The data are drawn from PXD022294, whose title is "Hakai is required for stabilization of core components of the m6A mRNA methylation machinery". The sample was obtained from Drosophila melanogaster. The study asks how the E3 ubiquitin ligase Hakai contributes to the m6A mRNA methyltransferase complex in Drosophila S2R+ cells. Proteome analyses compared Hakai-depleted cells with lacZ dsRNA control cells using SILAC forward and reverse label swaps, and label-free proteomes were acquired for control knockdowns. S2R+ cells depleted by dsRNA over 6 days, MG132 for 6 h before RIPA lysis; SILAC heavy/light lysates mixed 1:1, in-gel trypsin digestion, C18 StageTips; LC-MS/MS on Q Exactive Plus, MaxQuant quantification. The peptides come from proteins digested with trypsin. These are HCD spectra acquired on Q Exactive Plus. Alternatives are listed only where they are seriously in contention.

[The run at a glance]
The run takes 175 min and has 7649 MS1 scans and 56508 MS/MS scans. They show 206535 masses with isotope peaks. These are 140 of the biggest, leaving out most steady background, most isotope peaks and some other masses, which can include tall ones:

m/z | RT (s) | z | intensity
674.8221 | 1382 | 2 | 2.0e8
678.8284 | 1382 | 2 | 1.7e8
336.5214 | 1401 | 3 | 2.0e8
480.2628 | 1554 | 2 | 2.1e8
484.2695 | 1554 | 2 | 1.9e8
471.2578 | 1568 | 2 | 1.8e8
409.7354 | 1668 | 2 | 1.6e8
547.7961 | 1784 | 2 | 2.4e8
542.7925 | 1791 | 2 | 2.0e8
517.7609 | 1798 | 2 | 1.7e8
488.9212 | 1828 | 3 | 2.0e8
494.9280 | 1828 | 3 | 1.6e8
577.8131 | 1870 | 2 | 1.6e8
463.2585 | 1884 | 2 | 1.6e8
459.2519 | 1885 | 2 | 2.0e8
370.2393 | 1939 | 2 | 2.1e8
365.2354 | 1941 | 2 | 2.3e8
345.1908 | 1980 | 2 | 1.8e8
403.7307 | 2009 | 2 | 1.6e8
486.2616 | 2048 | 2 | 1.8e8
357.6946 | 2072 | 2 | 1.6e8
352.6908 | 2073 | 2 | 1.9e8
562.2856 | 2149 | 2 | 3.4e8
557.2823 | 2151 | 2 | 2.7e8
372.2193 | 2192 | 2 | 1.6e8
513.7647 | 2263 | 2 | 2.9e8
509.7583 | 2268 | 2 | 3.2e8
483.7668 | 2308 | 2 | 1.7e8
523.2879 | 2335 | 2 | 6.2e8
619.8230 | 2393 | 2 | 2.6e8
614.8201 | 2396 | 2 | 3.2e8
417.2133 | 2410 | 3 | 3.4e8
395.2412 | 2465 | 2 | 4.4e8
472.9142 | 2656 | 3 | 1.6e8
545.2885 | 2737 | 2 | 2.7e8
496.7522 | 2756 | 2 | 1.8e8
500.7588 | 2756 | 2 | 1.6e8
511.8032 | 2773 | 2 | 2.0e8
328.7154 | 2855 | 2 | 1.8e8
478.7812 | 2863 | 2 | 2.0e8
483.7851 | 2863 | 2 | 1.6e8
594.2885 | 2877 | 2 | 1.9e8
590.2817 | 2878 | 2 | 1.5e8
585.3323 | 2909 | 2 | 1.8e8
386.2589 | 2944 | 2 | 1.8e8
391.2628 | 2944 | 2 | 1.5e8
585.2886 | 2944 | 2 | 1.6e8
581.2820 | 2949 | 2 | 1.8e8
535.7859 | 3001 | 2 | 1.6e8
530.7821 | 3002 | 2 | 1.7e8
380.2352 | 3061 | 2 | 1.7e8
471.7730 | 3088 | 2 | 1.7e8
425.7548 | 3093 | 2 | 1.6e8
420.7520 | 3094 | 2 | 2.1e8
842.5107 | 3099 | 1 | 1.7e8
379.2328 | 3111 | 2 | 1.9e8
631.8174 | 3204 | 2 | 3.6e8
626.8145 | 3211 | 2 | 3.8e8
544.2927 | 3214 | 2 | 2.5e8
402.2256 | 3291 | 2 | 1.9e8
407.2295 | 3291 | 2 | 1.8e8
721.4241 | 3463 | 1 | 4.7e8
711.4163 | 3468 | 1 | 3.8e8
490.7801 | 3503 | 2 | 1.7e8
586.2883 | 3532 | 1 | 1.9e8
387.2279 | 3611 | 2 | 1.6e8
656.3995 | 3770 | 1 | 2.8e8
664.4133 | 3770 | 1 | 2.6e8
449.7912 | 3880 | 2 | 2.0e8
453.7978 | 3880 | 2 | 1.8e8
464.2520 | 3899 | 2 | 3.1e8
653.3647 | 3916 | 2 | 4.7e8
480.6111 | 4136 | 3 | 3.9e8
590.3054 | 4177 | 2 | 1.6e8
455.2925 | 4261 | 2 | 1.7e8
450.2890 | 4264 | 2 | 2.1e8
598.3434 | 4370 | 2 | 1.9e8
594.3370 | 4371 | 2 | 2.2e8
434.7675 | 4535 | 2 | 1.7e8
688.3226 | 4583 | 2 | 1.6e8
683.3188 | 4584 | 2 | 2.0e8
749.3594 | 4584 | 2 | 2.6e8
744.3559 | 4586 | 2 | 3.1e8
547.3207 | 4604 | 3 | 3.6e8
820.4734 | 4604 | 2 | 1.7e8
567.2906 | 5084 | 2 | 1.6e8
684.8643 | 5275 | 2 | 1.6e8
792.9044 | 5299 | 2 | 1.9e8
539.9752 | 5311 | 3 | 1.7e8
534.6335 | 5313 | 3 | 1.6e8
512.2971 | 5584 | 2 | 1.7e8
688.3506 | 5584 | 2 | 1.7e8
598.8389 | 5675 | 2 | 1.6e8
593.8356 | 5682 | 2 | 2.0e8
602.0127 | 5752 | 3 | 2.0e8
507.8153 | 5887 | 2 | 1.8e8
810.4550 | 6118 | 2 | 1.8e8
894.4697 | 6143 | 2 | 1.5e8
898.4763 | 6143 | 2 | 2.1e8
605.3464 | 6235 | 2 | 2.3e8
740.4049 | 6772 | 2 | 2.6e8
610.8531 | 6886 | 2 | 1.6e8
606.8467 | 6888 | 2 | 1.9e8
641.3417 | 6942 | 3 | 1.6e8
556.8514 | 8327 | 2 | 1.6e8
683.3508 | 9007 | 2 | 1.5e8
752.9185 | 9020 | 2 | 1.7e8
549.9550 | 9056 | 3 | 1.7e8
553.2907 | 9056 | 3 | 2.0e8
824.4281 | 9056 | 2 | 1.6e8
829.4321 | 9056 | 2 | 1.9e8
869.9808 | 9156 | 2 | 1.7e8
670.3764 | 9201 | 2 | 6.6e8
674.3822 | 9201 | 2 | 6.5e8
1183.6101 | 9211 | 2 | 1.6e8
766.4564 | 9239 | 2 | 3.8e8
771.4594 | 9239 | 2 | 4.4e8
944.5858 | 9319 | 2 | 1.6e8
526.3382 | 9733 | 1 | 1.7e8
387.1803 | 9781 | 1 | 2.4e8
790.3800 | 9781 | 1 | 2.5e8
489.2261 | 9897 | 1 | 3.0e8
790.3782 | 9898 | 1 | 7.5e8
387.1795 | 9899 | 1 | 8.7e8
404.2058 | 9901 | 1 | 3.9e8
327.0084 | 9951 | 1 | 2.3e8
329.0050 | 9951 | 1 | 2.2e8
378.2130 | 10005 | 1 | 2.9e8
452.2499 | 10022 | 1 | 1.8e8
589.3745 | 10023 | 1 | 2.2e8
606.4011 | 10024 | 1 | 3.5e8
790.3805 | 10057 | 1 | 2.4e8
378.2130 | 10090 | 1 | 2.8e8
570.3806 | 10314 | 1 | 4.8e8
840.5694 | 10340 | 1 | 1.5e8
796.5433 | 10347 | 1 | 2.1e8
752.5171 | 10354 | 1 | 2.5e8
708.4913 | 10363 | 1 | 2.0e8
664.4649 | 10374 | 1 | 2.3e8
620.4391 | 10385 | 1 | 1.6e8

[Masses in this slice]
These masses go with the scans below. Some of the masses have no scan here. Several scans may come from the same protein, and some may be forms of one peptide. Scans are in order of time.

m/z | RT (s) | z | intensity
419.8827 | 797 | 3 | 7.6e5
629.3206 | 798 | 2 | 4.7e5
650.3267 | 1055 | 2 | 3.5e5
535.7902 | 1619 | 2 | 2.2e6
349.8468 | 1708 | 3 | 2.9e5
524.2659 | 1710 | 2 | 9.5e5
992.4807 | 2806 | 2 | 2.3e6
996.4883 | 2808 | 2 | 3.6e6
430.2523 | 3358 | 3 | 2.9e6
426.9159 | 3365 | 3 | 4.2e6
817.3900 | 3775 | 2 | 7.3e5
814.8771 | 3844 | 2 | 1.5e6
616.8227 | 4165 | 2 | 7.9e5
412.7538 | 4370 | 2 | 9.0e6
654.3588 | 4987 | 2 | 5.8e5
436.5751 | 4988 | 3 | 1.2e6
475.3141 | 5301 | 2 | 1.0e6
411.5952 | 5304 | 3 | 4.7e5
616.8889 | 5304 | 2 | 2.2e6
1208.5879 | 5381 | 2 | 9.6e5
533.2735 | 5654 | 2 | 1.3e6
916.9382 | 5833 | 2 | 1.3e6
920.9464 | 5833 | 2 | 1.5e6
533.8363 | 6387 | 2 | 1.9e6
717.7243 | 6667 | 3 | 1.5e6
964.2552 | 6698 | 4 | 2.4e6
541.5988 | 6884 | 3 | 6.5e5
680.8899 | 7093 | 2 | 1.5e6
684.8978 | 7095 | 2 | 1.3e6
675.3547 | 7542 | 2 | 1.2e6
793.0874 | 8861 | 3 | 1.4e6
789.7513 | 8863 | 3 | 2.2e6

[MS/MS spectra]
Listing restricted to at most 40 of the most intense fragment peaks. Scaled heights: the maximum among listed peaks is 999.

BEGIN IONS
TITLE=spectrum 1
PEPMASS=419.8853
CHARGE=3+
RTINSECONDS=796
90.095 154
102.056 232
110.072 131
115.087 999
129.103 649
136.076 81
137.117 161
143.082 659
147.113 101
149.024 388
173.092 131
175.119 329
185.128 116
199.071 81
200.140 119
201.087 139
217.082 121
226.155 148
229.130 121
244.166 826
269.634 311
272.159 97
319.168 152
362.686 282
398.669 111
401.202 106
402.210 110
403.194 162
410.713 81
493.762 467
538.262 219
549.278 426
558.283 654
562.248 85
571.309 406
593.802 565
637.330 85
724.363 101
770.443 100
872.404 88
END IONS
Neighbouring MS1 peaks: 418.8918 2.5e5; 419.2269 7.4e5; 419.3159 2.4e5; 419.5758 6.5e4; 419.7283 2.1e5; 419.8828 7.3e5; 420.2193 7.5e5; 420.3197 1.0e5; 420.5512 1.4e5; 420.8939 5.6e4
Putative peptide: AAESEAKPTEPK, 0.99
From: Protein ref(2)P (ref(2)P, P14199)
Fragment assignments:
  102.06 imm E
  115.09 a2
  129.10 y1-H2O
  143.08 b2
  147.11 y1
  173.09 internal AE-CO
  199.07 internal ES-H2O
  200.14 internal AK
  201.09 internal AE
  217.08 internal ES
  226.16 y2-H2O
  244.17 y2
  493.76 y9^2+
  549.28 y10-H2O^2+
  558.28 y10^2+
  571.31 y5
  593.80 y11^2+
  770.44 y7

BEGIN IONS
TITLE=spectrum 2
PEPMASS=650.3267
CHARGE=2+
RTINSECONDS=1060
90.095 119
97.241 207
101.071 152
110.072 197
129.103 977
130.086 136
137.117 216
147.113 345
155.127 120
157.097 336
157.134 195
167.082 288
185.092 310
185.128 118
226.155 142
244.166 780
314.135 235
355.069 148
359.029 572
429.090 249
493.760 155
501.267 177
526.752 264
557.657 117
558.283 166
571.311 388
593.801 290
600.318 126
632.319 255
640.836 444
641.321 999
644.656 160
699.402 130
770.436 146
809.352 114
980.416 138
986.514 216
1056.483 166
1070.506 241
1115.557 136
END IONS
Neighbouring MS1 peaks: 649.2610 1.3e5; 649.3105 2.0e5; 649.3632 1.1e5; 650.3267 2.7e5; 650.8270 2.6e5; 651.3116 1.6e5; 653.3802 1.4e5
Compared with scan 1, this peptide measures about 42.00 Da heavier. The peaks in common include scan 1's y1, y2, y5, y7, y9^2+, y10^2+ and y11^2+. Moved by the same mass: scan 1's b2 to 185.09.
Putative peptide: (ac)-AAESEAKPTEPK, 0.85
From: Protein ref(2)P (ref(2)P, P14199)
Fragment assignments:
  129.10 y1-H2O
  130.09 y1-NH3
  147.11 y1
  157.10 a2
  167.08 b2-H2O
  185.09 b2
  226.16 y2-H2O
  244.17 y2
  314.14 b3
  493.76 y9^2+
  558.28 y10^2+
  571.31 y5
  593.80 y11^2+
  641.32 p-H2O^2+
  699.40 y6
  770.44 y7
  986.51 y9
  1056.48 b10
  1115.56 y10

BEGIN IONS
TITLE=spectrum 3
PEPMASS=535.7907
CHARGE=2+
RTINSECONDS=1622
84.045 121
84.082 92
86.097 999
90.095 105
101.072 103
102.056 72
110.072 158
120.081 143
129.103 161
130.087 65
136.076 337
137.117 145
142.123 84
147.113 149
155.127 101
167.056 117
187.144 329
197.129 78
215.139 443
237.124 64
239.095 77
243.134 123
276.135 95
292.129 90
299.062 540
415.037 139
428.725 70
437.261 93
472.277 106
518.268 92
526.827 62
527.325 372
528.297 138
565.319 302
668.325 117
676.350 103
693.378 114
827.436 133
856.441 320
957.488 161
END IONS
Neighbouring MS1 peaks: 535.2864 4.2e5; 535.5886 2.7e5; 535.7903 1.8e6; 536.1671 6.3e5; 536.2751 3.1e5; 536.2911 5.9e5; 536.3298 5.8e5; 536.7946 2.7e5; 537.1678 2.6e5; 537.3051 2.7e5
Putative peptide: ITYQGAGPQK(+8), 0.99
From: Protein ref(2)P (ref(2)P, P14199)
Fragment assignments:
  84.05 imm Q-NH3
  86.10 imm L/I
  101.07 imm Q
  136.08 imm Y
  137.12 y1-H2O
  155.13 y1
  187.14 a2
  197.13 b2-H2O
  215.14 b2
  292.13 internal YQ
  428.73 y8^2+
  437.26 y4
  565.32 y6
  676.35 y7-NH3
  693.38 y7
  856.44 y8
  957.49 y9

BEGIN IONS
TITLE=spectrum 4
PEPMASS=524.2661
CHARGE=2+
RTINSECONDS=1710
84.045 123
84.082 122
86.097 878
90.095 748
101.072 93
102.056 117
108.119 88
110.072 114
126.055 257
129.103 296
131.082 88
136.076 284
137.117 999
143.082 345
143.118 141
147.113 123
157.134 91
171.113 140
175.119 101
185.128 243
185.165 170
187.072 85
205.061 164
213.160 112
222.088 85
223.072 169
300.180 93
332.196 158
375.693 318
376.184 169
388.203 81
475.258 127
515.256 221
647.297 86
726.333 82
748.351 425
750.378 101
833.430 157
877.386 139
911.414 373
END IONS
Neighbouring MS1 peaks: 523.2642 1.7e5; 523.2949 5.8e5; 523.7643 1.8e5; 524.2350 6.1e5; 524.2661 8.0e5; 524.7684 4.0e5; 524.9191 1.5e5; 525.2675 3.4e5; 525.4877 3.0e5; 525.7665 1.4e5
Putative peptide: K(+8)YTADEFR(+10), 0.99
From: Cysteine--tRNA ligase (CysRS-m, Q7K3P0)
Fragment assignments:
  84.05 imm E-H2O
  102.06 imm E
  136.08 imm Y
  185.13 y1
  300.18 b2
  332.20 y2
  515.26 p-H2O^2+
  647.30 y5
  748.35 y6
  911.41 y7

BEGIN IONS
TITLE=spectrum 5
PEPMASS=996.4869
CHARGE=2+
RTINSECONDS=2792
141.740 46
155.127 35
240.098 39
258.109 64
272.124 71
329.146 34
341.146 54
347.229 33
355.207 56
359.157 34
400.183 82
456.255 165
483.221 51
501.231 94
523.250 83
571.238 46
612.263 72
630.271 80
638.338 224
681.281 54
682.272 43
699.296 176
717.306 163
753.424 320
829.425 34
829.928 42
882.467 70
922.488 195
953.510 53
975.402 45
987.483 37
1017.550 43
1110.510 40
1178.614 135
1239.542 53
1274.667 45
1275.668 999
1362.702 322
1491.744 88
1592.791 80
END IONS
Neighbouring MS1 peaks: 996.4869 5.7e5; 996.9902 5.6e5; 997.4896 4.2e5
Putative peptide: AAEQTESPPQAEPTVTAEK(+8), 0.99
From: Protein ref(2)P (ref(2)P, P14199)
Fragment assignments:
  155.13 y1
  240.10 internal EQ-H2O
  258.11 internal EQ
  272.12 b3
  329.15 internal AEQ
  341.15 internal EQT-H2O
  355.21 y3
  359.16 internal EQT
  400.18 b4
  456.26 y4
  483.22 b5-H2O
  501.23 b5
  523.25 internal PPQAE
  612.26 b6-H2O
  630.27 b6
  638.34 y12^2+
  699.30 b7-H2O
  717.31 b7
  753.42 y7
  882.47 y8
  953.51 y9
  987.48 p-H2O^2+
  1110.51 b11
  1178.61 y11
  1239.54 b12
  1275.67 y12
  1362.70 y13
  1491.74 y14
  1592.79 y15

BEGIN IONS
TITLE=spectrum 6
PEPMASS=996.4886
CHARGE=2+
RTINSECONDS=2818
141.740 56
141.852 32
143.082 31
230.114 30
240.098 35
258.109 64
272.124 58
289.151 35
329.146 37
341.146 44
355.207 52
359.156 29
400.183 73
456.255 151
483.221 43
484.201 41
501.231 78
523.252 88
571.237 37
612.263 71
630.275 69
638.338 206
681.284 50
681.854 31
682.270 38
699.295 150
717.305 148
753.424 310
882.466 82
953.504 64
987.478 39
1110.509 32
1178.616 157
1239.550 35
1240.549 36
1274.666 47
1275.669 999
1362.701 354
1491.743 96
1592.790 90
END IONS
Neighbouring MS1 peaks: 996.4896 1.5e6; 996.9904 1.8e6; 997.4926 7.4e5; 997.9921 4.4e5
Same precursor as scan 5 and at about the same time. The peaks in common include that scan's y8, y9, y11, y12, y12^2+, y13, y14 and y15.
Putative peptide: AAEQTESPPQAEPTVTAEK(+8), 0.99
From: Protein ref(2)P (ref(2)P, P14199)
Fragment assignments:
  143.08 b2
  230.11 internal QT
  240.10 internal EQ-H2O
  258.11 internal EQ
  272.12 b3
  329.15 internal AEQ
  341.15 internal EQT-H2O
  355.21 y3
  359.16 internal EQT
  400.18 b4
  456.26 y4
  483.22 b5-H2O
  484.20 b5-NH3
  501.23 b5
  523.25 internal PPQAE
  612.26 b6-H2O
  630.28 b6
  638.34 y12^2+
  681.85 y13^2+
  699.30 b7-H2O
  717.31 b7
  753.42 y7
  882.47 y8
  953.50 y9
  987.48 p-H2O^2+
  1110.51 b11
  1178.62 y11
  1239.55 b12
  1240.55 b12 isotope
  1275.67 y12
  1362.70 y13
  1491.74 y14
  1592.79 y15

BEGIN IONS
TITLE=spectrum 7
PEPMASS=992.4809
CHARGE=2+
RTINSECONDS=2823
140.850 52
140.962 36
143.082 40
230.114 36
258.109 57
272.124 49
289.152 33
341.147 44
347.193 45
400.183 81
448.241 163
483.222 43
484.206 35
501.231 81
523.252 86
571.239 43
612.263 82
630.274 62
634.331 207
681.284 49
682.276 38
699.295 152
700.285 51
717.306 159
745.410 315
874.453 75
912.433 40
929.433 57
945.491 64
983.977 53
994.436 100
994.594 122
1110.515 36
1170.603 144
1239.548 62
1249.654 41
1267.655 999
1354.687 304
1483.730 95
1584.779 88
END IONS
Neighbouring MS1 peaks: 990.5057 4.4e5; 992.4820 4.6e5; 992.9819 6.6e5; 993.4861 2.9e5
Against scan 5, the neutral mass is about 8.01 Da lighter. Shared peaks include scan 5's b3, b4, b5, b6, b7, b11 and b12. Shifted by that mass: scan 5's y3 to 347.19, y4 to 448.24, y7 to 745.41, y8 to 874.45, y9 to 945.49.
Putative peptide: AAEQTESPPQAEPTVTAEK, 0.99
From: Protein ref(2)P (ref(2)P, P14199)
Fragment assignments:
  143.08 b2
  230.11 internal QT
  258.11 internal EQ
  272.12 b3
  347.19 y3
  400.18 b4
  448.24 y4
  483.22 b5-H2O
  484.21 b5-NH3
  501.23 b5
  523.25 internal PPQAE
  612.26 b6-H2O
  630.27 b6
  634.33 y12^2+
  699.30 b7-H2O
  700.29 b7-NH3
  717.31 b7
  745.41 y7
  874.45 y8
  912.43 y17-H2O^2+
  945.49 y9
  1110.52 b11
  1170.60 y11
  1239.55 b12
  1249.65 y12-H2O
  1267.66 y12
  1354.69 y13
  1483.73 y14
  1584.78 y15

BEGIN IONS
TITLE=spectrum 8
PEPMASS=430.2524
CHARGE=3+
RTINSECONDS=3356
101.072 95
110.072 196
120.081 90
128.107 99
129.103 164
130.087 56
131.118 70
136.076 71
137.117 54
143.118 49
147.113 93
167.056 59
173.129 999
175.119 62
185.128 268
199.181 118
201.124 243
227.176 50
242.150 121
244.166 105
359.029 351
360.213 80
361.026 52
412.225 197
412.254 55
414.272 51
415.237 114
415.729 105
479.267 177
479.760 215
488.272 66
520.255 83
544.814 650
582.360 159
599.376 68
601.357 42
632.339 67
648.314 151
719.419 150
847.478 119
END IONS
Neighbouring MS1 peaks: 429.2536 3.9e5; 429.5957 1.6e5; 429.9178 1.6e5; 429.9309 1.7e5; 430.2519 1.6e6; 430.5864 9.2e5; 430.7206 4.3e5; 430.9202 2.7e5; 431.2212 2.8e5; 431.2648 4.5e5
Putative peptide: SLLQQHGIQVR(+10), 0.99
From: Cysteine--tRNA ligase (CysRS-m, Q7K3P0)
Fragment assignments:
  101.07 imm Q
  110.07 imm H
  173.13 a2
  185.13 y1
  199.18 internal LL-CO
  201.12 b2
  227.18 internal LL
  242.15 internal LQ
  360.21 y6^2+
  412.25 y3
  415.73 y7-NH3^2+
  479.76 y8-NH3^2+
  488.27 y8^2+
  544.81 y9^2+
  582.36 y5
  601.36 y10^2+
  719.42 y6
  847.48 y7

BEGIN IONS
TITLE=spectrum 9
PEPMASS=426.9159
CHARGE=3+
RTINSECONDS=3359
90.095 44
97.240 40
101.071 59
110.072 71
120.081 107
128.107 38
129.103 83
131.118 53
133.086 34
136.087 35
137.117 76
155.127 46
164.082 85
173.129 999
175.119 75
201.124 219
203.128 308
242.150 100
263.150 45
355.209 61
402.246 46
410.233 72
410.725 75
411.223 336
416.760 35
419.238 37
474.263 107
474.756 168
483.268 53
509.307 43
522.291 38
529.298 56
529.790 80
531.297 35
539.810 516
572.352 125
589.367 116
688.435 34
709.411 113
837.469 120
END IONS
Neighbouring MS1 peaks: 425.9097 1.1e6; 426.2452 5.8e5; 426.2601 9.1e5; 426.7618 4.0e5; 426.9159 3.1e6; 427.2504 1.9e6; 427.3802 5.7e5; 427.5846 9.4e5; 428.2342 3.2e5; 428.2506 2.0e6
Against scan 8, this peptide measures about 10.01 Da lighter. Recurring here: that scan's b2. Shifted by that mass, divided by the ion's charge: that scan's y1 to 175.12, y3 to 402.25, y5 to 572.35, y6 to 709.41, y6^2+ to 355.21.
Putative peptide: SLLQQHGIQVR, 0.99
From: Cysteine--tRNA ligase (CysRS-m, Q7K3P0)
Fragment assignments:
  101.07 imm Q
  110.07 imm H
  173.13 a2
  175.12 y1
  201.12 b2
  242.15 internal LQ
  355.21 y6^2+
  402.25 y3
  410.73 y7-NH3^2+
  419.24 y7^2+
  474.76 y8-NH3^2+
  483.27 y8^2+
  531.30 y9-NH3^2+
  539.81 y9^2+
  572.35 y5
  709.41 y6
  837.47 y7

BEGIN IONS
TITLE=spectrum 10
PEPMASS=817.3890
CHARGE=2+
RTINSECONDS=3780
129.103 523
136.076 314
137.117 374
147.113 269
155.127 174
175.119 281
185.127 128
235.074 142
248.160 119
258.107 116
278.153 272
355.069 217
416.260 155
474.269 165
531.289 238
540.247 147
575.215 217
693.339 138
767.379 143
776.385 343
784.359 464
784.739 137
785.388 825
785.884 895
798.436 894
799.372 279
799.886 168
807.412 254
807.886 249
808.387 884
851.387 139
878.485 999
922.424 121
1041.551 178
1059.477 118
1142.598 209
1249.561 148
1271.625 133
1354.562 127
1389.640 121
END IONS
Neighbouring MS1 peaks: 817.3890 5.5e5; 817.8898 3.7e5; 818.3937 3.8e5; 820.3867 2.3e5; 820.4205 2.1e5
Putative peptide: M(ox)SQETYPHIDIQR, 0.99
From: Protein movement modulator (Motor, Q9W5A5)
Fragment assignments:
  136.08 imm Y
  175.12 y1
  235.07 b2
  416.26 y3
  531.29 y4
  575.22 b5-H2O
  785.39 p-CH4SO^2+
  785.88 p-CH4SO^2+ isotope
  808.39 p-H2O^2+
  878.49 y7
  1041.55 y8
  1142.60 y9
  1271.63 y10

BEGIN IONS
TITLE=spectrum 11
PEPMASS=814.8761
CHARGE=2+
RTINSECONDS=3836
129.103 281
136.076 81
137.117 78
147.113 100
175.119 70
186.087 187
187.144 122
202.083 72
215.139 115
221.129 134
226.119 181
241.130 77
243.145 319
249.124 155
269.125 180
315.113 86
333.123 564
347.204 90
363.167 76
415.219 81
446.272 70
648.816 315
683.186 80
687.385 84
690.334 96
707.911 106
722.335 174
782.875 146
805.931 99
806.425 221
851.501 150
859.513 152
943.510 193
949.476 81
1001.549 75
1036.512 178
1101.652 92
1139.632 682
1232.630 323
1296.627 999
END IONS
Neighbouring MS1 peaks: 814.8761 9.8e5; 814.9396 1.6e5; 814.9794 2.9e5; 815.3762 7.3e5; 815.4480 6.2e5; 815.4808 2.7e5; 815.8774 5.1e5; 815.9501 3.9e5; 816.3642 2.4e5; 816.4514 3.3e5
Putative peptide: NAM(ox)PYSDQLM(ox)VTAR, 0.99
From: Cysteine--tRNA ligase (CysRS-m, Q7K3P0)
Fragment assignments:
  136.08 imm Y
  175.12 y1
  186.09 b2
  269.13 b3-CH4SO
  315.11 b3-H2O
  333.12 b3
  347.20 y3
  446.27 y4
  648.82 y11^2+
  690.33 y12-CH4SO^2+
  722.34 y12^2+
  782.88 p-CH4SO^2+
  949.48 y8
  1036.51 y9
  1232.63 y11-CH4SO
  1296.63 y11

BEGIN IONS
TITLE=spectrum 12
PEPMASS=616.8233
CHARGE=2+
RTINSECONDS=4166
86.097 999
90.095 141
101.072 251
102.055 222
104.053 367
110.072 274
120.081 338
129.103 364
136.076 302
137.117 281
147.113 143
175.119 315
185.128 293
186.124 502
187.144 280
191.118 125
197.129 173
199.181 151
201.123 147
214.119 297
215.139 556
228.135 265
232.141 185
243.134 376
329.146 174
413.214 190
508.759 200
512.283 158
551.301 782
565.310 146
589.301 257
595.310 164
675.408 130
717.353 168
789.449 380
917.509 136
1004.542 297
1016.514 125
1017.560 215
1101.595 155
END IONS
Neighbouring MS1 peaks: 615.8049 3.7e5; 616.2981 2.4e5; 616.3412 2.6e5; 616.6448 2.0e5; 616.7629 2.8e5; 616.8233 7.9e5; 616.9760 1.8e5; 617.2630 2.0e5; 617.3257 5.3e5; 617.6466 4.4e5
Putative peptide: MPSQNYTILR(+10), 0.99
From: Protein ref(2)P (ref(2)P, P14199)
Fragment assignments:
  86.10 imm L/I
  101.07 imm Q
  104.05 imm M
  136.08 imm Y
  185.13 y1
  551.30 y9^2+
  675.41 y5
  789.45 y6
  917.51 y7
  1004.54 y8
  1101.60 y9

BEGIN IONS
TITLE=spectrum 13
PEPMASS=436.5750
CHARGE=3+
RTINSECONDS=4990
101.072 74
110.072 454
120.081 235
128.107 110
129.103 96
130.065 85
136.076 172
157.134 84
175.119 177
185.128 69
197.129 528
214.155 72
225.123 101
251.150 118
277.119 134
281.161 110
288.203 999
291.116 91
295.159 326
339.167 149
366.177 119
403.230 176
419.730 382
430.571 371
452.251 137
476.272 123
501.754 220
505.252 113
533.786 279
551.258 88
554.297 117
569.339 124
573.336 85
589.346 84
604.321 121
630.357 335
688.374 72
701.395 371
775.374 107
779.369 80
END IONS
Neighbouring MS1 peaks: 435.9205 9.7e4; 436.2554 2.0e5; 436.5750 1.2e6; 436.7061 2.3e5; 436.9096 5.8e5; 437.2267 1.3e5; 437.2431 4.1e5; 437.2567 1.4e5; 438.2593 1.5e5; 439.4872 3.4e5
Putative peptide: QLDIHAGGLDLR, 0.99
From: Cysteine--tRNA ligase (CysRS-m, Q7K3P0)
Fragment assignments:
  101.07 a1
  110.07 imm H
  175.12 y1
  214.16 a2
  225.12 b2-NH3
  251.15 internal IH
  288.20 y2
  295.16 b5-H2O^2+
  339.17 b3-H2O
  366.18 internal DIH
  403.23 y3
  419.73 y8^2+
  430.57 p-H2O^3+
  452.25 b4-H2O
  476.27 y9^2+
  501.75 b10-H2O^2+
  533.79 y10^2+
  573.34 y5
  630.36 y6
  701.40 y7
  775.37 b8-NH3

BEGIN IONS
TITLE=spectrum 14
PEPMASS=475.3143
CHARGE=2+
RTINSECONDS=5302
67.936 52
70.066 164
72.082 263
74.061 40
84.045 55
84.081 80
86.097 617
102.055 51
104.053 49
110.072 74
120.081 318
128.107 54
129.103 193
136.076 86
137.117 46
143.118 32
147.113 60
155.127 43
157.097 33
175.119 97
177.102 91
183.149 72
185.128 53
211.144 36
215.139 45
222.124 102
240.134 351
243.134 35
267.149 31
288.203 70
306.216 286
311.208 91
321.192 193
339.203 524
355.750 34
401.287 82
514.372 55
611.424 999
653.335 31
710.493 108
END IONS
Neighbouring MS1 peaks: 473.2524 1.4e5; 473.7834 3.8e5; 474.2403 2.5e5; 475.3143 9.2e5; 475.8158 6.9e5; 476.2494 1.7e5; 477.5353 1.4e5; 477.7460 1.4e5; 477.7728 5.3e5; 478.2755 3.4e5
Putative peptide: (pyro)-QKVPLILR, 0.99
From: Cysteine--tRNA ligase (CysRS-m, Q7K3P0)
Fragment assignments:
  70.07 imm P
  72.08 imm V
  84.05 a1
  84.08 imm K-NH3
  86.10 imm L/I
  175.12 y1
  183.15 internal PL-CO
  211.14 internal PL
  222.12 b2-H2O
  240.13 b2
  288.20 y2
  306.22 y5^2+
  311.21 a3
  321.19 b3-H2O
  339.20 b3
  355.75 y6^2+
  401.29 y3
  514.37 y4
  611.42 y5
  710.49 y6

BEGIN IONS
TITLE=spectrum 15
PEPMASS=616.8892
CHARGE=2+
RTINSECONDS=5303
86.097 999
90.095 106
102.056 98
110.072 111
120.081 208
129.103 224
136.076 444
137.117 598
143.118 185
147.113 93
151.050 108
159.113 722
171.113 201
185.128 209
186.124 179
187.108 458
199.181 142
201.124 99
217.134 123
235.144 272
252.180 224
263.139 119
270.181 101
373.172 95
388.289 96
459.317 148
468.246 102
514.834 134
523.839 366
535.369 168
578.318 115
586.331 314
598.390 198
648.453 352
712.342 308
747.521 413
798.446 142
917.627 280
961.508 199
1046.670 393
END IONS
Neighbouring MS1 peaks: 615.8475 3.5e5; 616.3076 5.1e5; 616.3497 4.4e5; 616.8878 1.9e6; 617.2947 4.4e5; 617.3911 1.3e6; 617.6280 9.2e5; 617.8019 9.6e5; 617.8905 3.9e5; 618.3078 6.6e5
Putative peptide: SVEGLVLTLK(+8)R(+10), 0.99
From: Protein movement modulator (Motor, Q9W5A5)
Fragment assignments:
  86.10 imm L/I
  102.06 imm E
  143.12 internal GL-CO
  159.11 a2
  171.11 internal GL
  185.13 y1
  187.11 b2
  270.18 internal GLV
  373.17 b4
  459.32 y8^2+
  468.25 b5-H2O
  514.83 y9-H2O^2+
  523.84 y9^2+
  535.37 y4
  648.45 y5
  747.52 y6
  917.63 y8
  1046.67 y9

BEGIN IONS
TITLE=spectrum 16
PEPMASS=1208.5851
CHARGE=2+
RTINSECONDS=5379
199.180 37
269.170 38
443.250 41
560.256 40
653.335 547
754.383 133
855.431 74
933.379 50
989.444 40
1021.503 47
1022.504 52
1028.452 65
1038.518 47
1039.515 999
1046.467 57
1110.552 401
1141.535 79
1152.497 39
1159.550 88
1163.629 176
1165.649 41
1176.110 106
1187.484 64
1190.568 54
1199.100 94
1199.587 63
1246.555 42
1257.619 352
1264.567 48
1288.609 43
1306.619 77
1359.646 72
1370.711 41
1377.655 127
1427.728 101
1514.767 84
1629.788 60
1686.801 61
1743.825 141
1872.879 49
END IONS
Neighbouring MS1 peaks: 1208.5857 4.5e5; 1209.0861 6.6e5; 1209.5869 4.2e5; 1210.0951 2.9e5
Putative peptide: IIDTTEGGDSGIFAPSTTPSAENK(+8), 0.99
From: Protein ref(2)P (ref(2)P, P14199)
Fragment assignments:
  199.18 a2
  269.17 y2
  443.25 b4
  653.34 y6
  754.38 y7
  855.43 y8
  989.44 b10
  1021.50 y10-H2O
  1022.50 y10-H2O isotope
  1028.45 b11-H2O
  1039.52 y10
  1046.47 b11
  1110.55 y11
  1141.54 b12-H2O
  1159.55 b12
  1199.59 p-H2O^2+
  1257.62 y12
  1288.61 b13-H2O
  1306.62 b13
  1359.65 b14-H2O
  1370.71 y13
  1377.66 b14
  1427.73 y14
  1514.77 y15
  1629.79 y16
  1686.80 y17
  1743.83 y18
  1872.88 y19

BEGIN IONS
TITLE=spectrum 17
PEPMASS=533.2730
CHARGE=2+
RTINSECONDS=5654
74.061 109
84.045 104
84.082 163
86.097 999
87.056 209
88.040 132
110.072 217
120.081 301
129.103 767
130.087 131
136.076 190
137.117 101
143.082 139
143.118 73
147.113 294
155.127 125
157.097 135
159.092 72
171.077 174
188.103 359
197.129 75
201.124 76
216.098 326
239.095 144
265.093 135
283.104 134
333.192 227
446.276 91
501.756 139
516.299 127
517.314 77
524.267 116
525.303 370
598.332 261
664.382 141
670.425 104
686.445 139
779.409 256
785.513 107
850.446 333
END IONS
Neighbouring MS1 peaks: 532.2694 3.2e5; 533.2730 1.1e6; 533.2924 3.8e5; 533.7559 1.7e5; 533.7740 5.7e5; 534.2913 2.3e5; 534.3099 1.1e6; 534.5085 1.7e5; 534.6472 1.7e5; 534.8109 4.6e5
Putative peptide: NTADFALWK, 0.99
From: Cysteine--tRNA ligase (CysRS-m, Q7K3P0)
Fragment assignments:
  74.06 imm T
  84.08 imm K-NH3
  86.10 imm L/I
  87.06 a1
  88.04 imm D
  120.08 imm F
  129.10 y1-H2O
  130.09 y1-NH3
  147.11 y1
  159.09 imm W
  188.10 a2
  216.10 b2
  333.19 y2
  446.28 y3
  517.31 y4
  524.27 p-H2O^2+
  664.38 y5
  779.41 y6
  850.45 y7

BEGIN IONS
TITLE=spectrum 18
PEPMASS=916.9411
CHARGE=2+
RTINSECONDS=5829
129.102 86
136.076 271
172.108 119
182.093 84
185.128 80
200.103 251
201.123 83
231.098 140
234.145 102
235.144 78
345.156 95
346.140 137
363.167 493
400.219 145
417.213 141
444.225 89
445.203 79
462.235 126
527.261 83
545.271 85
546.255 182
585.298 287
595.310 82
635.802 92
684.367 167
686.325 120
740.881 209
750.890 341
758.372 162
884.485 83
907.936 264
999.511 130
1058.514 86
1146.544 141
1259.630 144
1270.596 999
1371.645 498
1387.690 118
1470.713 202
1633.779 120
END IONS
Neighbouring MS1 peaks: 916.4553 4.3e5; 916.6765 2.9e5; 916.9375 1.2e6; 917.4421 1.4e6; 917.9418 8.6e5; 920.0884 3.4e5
Putative peptide: QAYVTPDNSVYFDVSK, 0.99
From: Cysteine--tRNA ligase (CysRS-m, Q7K3P0)
Fragment assignments:
  129.10 y1-H2O
  136.08 imm Y
  172.11 a2
  182.09 b2-H2O
  200.10 b2
  201.12 internal VT
  234.15 y2
  345.16 b3-H2O
  346.14 b3-NH3
  363.17 b3
  444.23 b4-H2O
  462.24 b4
  545.27 b5-H2O
  546.26 b5-NH3
  595.31 y5
  635.80 y11^2+
  686.33 y12^2+
  758.37 y6
  907.94 p-H2O^2+
  1058.51 y9
  1270.60 y11
  1371.65 y12
  1470.71 y13
  1633.78 y14

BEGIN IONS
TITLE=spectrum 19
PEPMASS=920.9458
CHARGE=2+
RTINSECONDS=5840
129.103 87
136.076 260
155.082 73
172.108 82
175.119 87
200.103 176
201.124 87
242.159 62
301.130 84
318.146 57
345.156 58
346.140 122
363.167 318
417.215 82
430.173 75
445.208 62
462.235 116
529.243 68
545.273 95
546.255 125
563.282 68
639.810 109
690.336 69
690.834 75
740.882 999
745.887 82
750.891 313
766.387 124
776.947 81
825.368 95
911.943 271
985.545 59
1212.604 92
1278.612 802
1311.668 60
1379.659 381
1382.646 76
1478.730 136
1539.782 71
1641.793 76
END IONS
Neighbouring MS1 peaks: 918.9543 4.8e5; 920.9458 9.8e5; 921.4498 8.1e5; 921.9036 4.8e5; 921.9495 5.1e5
Compared with scan 18, the neutral mass is about 8.01 Da heavier. The peaks in common include scan 18's b2, b3 and b4. Moved by the same mass, divided by the ion's charge: that scan's y2 to 242.16, y6 to 766.39, y11 to 1278.61, y11^2+ to 639.81, y12 to 1379.66.
Putative peptide: QAYVTPDNSVYFDVSK(+8), 0.90
From: Cysteine--tRNA ligase (CysRS-m, Q7K3P0)
Fragment assignments:
  136.08 imm Y
  172.11 a2
  200.10 b2
  201.12 internal VT
  242.16 y2
  345.16 b3-H2O
  346.14 b3-NH3
  363.17 b3
  445.21 b4-NH3
  462.24 b4
  545.27 b5-H2O
  546.26 b5-NH3
  563.28 b5
  639.81 y11^2+
  690.34 y12^2+
  690.83 y12^2+ isotope
  766.39 y6
  911.94 p-H2O^2+
  1278.61 y11
  1379.66 y12
  1478.73 y13
  1641.79 y14

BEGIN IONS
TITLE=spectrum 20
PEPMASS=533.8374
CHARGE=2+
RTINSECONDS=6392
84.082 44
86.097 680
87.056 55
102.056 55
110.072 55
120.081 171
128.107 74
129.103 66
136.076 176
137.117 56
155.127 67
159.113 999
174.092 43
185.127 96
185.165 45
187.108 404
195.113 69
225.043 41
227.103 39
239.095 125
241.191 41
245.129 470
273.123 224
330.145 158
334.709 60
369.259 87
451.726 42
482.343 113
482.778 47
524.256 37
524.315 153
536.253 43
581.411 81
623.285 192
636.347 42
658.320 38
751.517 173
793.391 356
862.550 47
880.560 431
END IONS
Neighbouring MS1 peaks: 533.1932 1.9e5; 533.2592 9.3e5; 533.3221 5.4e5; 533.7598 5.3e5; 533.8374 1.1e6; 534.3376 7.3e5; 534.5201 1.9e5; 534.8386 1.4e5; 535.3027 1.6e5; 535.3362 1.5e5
Relative to scan 15, the neutral mass is about 166.10 Da lighter. Recurring here: scan 15's b2. Shifted by that mass: that scan's y4 to 369.26 (y3 here), y5 to 482.34 (y4 here), y6 to 581.41 (y5 here), y8 to 751.52 (y7 here), y9 to 880.56 (y8 here).
Putative peptide: SVEGLVLTLK(+8), 0.99
From: Protein movement modulator (Motor, Q9W5A5)
Fragment assignments:
  86.10 imm L/I
  102.06 imm E
  137.12 y1-H2O
  155.13 y1
  159.11 a2
  187.11 b2
  369.26 y3
  482.34 y4
  581.41 y5
  751.52 y7
  862.55 y8-H2O
  880.56 y8

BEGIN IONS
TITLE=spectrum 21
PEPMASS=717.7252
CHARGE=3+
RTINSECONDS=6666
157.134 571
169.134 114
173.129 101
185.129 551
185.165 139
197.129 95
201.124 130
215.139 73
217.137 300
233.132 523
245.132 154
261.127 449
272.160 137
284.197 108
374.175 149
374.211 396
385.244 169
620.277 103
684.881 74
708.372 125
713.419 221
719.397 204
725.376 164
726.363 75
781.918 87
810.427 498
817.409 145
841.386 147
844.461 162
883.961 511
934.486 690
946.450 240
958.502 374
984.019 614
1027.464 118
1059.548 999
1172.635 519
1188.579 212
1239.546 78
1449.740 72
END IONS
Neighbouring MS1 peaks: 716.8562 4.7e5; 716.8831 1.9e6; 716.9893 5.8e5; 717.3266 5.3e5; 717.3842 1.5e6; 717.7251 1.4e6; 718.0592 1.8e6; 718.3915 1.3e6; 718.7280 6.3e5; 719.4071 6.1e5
Putative peptide: AIVTFGLSELQDK(+8)ESLQEK(+8), 0.90
From: Cysteine--tRNA ligase (CysRS-m, Q7K3P0)
Fragment assignments:
  157.13 a2
  185.13 b2
  284.20 b3
  385.24 b4
  725.38 y12^2+
  781.92 y13^2+
  810.43 y14^2+
  883.96 y15^2+
  984.02 y17^2+
  1449.74 y12

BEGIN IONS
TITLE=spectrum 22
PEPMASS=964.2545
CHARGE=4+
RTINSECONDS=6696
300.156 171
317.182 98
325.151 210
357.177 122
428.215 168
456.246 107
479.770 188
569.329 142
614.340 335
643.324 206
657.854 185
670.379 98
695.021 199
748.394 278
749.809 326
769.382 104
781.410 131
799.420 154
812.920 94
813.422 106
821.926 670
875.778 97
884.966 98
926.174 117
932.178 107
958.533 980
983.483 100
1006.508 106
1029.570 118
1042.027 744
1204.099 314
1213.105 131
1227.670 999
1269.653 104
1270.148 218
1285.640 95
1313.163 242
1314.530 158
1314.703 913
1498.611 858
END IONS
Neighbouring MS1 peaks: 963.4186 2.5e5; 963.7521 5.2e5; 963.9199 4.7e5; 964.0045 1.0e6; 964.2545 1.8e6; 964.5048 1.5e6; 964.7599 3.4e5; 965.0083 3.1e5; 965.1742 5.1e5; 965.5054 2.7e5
Putative peptide: RPTLDADKSETAPLFPASNAPSASISPTAPLSTGTINR isolated at M+2, 0.90
From: Protein movement modulator (Motor, Q9W5A5)
Fragment assignments:
  300.16 internal LDA
  357.18 internal SPTA
  456.25 internal PSASI
  479.77 y9^2+
  614.34 y12^2+
  643.32 b12^2+
  657.85 y13^2+
  695.02 b20^3+
  748.39 y7
  769.38 b7
  812.92 b15-H2O^2+
  813.42 b15-H2O^2+ isotope
  821.93 b15^2+
  875.78 b26^3+
  958.53 y9
  1006.51 b19^2+
  1029.57 y10
  1042.03 b20^2+
  1204.10 b24-H2O^2+
  1213.11 b24^2+
  1227.67 y12
  1269.65 b25^2+
  1270.15 b25^2+ isotope
  1285.64 b12
  1313.16 b26^2+
  1314.70 y13

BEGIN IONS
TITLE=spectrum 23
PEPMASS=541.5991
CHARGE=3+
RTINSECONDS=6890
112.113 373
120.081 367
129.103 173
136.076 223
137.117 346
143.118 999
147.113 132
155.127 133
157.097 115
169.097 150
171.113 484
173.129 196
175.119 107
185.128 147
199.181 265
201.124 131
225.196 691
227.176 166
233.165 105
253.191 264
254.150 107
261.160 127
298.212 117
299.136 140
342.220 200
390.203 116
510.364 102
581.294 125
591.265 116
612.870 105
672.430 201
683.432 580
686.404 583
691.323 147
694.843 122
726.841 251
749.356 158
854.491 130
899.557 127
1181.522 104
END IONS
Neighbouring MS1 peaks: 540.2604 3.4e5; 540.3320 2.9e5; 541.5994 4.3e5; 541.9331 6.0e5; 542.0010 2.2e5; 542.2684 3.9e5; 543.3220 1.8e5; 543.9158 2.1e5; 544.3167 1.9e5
Putative peptide: AVASLDSMVHYFM(ox)K(+8), 0.80
From: Protein movement modulator (Motor, Q9W5A5), if the peptide is right
Fragment assignments:
  120.08 imm F
  136.08 imm Y
  137.12 y1-H2O
  143.12 a2
  155.13 y1
  171.11 b2
  591.27 y9^2+
  691.32 y11^2+
  694.84 y12-CH4SO^2+
  726.84 y12^2+
  749.36 y5
  1181.52 y9

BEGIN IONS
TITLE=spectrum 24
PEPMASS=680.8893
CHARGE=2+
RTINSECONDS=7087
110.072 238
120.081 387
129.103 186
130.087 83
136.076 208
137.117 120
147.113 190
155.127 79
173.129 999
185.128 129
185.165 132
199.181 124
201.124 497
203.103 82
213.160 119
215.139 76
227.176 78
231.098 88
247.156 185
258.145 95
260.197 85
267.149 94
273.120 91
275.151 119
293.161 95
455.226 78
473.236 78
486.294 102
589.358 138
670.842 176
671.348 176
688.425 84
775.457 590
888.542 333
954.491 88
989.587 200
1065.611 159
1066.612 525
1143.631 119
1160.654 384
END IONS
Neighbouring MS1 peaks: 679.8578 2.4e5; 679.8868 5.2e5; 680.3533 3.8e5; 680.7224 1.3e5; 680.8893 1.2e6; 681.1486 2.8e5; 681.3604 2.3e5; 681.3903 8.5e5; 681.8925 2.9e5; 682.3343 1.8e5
Putative peptide: SLGNTISVSELLK, 0.99
From: Cysteine--tRNA ligase (CysRS-m, Q7K3P0)
Fragment assignments:
  129.10 y1-H2O
  130.09 y1-NH3
  147.11 y1
  173.13 a2
  199.18 internal LL-CO
  201.12 b2
  215.14 internal TI
  227.18 internal LL
  258.15 b3
  260.20 y2
  273.12 internal GNT
  455.23 b5-H2O
  473.24 b5
  486.29 y9-H2O^2+
  589.36 y5
  688.43 y6
  775.46 y7
  888.54 y8
  989.59 y9
  1143.63 y11-NH3
  1160.65 y11

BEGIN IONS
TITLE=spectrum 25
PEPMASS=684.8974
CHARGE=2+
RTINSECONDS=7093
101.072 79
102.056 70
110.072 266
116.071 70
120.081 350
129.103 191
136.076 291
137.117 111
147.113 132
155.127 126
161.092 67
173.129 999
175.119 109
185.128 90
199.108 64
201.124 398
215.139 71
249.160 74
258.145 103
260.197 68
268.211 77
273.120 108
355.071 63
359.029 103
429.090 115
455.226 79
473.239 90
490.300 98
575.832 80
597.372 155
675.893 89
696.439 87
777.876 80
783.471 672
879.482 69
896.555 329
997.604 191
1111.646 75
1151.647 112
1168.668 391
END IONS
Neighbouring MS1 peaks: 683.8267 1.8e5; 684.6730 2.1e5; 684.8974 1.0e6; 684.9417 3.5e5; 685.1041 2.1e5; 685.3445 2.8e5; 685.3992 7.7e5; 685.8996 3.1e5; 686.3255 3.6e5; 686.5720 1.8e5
Compared with scan 24, the neutral mass is about 8.02 Da heavier. Shared peaks include scan 24's b2, b3 and b5. Moved by the same mass: that scan's y1 to 155.13, y2 to 268.21, y5 to 597.37, y6 to 696.44, y7 to 783.47.
Putative peptide: SLGNTISVSELLK(+8), 0.99
From: Cysteine--tRNA ligase (CysRS-m, Q7K3P0)
Fragment assignments:
  102.06 imm E
  137.12 y1-H2O
  155.13 y1
  173.13 a2
  201.12 b2
  215.14 internal TI
  258.15 b3
  268.21 y2
  273.12 internal GNT
  455.23 b5-H2O
  473.24 b5
  490.30 y9-H2O^2+
  575.83 y11-H2O^2+
  597.37 y5
  675.89 p-H2O^2+
  696.44 y6
  783.47 y7
  896.56 y8
  997.60 y9
  1111.65 y10
  1151.65 y11-NH3
  1168.67 y11

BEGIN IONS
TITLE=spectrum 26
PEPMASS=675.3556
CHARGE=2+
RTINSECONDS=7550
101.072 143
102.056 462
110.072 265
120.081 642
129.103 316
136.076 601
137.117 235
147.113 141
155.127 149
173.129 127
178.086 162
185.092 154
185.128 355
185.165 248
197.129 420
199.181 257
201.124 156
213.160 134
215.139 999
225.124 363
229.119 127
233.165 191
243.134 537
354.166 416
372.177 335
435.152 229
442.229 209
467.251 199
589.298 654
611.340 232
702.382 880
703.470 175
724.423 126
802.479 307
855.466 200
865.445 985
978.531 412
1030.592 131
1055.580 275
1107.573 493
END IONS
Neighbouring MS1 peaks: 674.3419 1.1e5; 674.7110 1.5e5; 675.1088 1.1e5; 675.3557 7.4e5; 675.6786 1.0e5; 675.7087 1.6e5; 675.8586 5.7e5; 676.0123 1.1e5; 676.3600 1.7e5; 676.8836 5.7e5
Putative peptide: EIELYLFQER(+10), 0.99
From: Protein ref(2)P (ref(2)P, P14199)
Fragment assignments:
  101.07 imm Q
  102.06 a1
  120.08 imm F
  136.08 imm Y
  185.13 y1
  215.14 a2
  225.12 b2-H2O
  243.13 b2
  354.17 b3-H2O
  372.18 b3
  442.23 y3
  467.25 b4-H2O
  589.30 y4
  702.38 y5
  865.45 y6
  978.53 y7
  1107.57 y8

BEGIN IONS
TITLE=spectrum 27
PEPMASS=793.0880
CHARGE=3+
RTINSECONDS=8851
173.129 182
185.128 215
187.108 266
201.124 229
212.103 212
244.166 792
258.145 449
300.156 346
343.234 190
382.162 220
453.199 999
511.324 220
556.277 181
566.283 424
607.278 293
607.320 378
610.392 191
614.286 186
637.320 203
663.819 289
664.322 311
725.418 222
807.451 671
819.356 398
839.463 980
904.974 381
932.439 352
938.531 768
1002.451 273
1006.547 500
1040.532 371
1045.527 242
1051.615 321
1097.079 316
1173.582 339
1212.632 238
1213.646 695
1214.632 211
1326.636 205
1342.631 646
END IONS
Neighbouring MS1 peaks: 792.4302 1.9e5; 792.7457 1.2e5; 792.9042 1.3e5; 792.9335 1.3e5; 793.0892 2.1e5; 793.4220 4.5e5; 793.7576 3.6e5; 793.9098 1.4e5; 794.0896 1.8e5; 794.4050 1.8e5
Putative peptide: VSFTDHSIDPNLLVNDVINVR(+10), 0.99
From: Cysteine--tRNA ligase (CysRS-m, Q7K3P0)
Fragment assignments:
  185.13 y1
  187.11 b2
  511.32 y4
  607.28 b11^2+
  610.39 y5
  663.82 b12^2+
  664.32 b12^2+ isotope
  725.42 y6
  839.46 y7
  938.53 y8
  1002.45 b9
  1051.62 y9
  1326.64 b12

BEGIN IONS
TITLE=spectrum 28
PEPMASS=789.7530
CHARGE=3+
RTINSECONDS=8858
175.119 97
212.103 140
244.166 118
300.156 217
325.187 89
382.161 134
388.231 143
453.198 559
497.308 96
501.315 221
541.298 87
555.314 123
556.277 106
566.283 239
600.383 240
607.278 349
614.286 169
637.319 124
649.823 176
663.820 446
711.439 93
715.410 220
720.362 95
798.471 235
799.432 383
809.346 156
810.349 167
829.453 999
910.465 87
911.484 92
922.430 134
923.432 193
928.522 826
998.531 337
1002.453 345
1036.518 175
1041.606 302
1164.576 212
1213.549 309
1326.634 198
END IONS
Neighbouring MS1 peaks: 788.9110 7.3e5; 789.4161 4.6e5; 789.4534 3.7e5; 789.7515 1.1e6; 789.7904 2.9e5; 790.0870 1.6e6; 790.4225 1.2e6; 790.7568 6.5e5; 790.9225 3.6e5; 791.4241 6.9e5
Against scan 27, this peptide measures about 10.01 Da lighter. The peaks in common include scan 27's b9, b11^2+, b12 and b12^2+. Shifted by that mass: that scan's y1 to 175.12, y4 to 501.32, y5 to 600.38, y6 to 715.41, y7 to 829.45.
Putative peptide: VSFTDHSIDPNLLVNDVINVR, 0.99
From: Cysteine--tRNA ligase (CysRS-m, Q7K3P0)
Fragment assignments:
  175.12 y1
  212.10 internal PN
  325.19 internal PNL
  388.23 y3
  501.32 y4
  600.38 y5
  607.28 b11^2+
  663.82 b12^2+
  715.41 y6
  720.36 b13^2+
  829.45 y7
  928.52 y8
  1002.45 b9
  1041.61 y9
  1213.55 b11
  1326.63 b12
Likely also present: IDAIQLIMDTETGR (2+), giving b3 300.16, b5 541.30, y7 809.35, y8 922.43

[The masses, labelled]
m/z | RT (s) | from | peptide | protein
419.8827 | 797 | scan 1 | AAESEAKPTEPK | ref(2)P
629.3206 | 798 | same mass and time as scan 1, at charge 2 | AAESEAKPTEPK | ref(2)P
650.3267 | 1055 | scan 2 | (ac)-AAESEAKPTEPK | ref(2)P
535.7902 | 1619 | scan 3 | ITYQGAGPQK(+8) | ref(2)P
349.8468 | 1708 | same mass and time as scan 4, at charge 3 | K(+8)YTADEFR(+10) | CysRS-m
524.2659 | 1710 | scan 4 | K(+8)YTADEFR(+10) | CysRS-m
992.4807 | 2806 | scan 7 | AAEQTESPPQAEPTVTAEK | ref(2)P
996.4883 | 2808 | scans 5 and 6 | AAEQTESPPQAEPTVTAEK(+8) | ref(2)P
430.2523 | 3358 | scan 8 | SLLQQHGIQVR(+10) | CysRS-m
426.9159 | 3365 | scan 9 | SLLQQHGIQVR | CysRS-m
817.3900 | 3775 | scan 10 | M(ox)SQETYPHIDIQR | Motor
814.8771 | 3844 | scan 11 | NAM(ox)PYSDQLM(ox)VTAR | CysRS-m
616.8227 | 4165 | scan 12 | MPSQNYTILR(+10) | ref(2)P
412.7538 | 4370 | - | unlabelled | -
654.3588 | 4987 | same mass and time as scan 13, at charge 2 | QLDIHAGGLDLR | CysRS-m
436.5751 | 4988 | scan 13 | QLDIHAGGLDLR | CysRS-m
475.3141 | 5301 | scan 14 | (pyro)-QKVPLILR | CysRS-m
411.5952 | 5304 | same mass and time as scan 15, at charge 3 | SVEGLVLTLK(+8)R(+10) | Motor
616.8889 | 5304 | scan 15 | SVEGLVLTLK(+8)R(+10) | Motor
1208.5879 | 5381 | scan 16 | IIDTTEGGDSGIFAPSTTPSAENK(+8) | ref(2)P
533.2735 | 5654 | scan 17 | NTADFALWK | CysRS-m
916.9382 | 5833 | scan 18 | QAYVTPDNSVYFDVSK | CysRS-m
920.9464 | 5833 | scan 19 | QAYVTPDNSVYFDVSK(+8) | CysRS-m
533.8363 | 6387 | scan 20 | SVEGLVLTLK(+8) | Motor
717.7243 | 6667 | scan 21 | AIVTFGLSELQDK(+8)ESLQEK(+8) | CysRS-m
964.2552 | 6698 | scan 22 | RPTLDADKSETAPLFPASNAPSASISPTAPLSTGTINR isolated at M+2 | Motor
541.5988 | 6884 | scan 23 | AVASLDSMVHYFM(ox)K(+8) (uncertain) | Motor, if the peptide is right
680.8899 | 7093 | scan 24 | SLGNTISVSELLK | CysRS-m
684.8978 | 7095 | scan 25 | SLGNTISVSELLK(+8) | CysRS-m
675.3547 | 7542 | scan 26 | EIELYLFQER(+10) | ref(2)P
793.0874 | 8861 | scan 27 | VSFTDHSIDPNLLVNDVINVR(+10) | CysRS-m
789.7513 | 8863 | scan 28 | VSFTDHSIDPNLLVNDVINVR | CysRS-m

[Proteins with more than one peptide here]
- Scans 1, 2, 3, 5, 6, 7, 12, 16 and 26: 6 peptides of Protein ref(2)P (ref(2)P, P14199). These scans cover residues 8-17, 25-34, 36-45, 258-288 and 347-370 of its 599 residues.
- Scans 4, 8, 9, 11, 13, 14, 17, 18, 19, 21, 24, 25, 27 and 28: 10 peptides of Cysteine--tRNA ligase (CysRS-m, Q7K3P0). These scans cover residues 57-64, 180-195, 218-226, 263-274, 316-336, 346-359, 457-496 and 522-532 of its 558 residues.
- Scans 10, 15, 20 and 22: 4 peptides of Protein movement modulator (Motor, Q9W5A5). These scans cover residues 133-143, 345-357 and 435-472 of its 655 residues. Scan 23 may belong here too.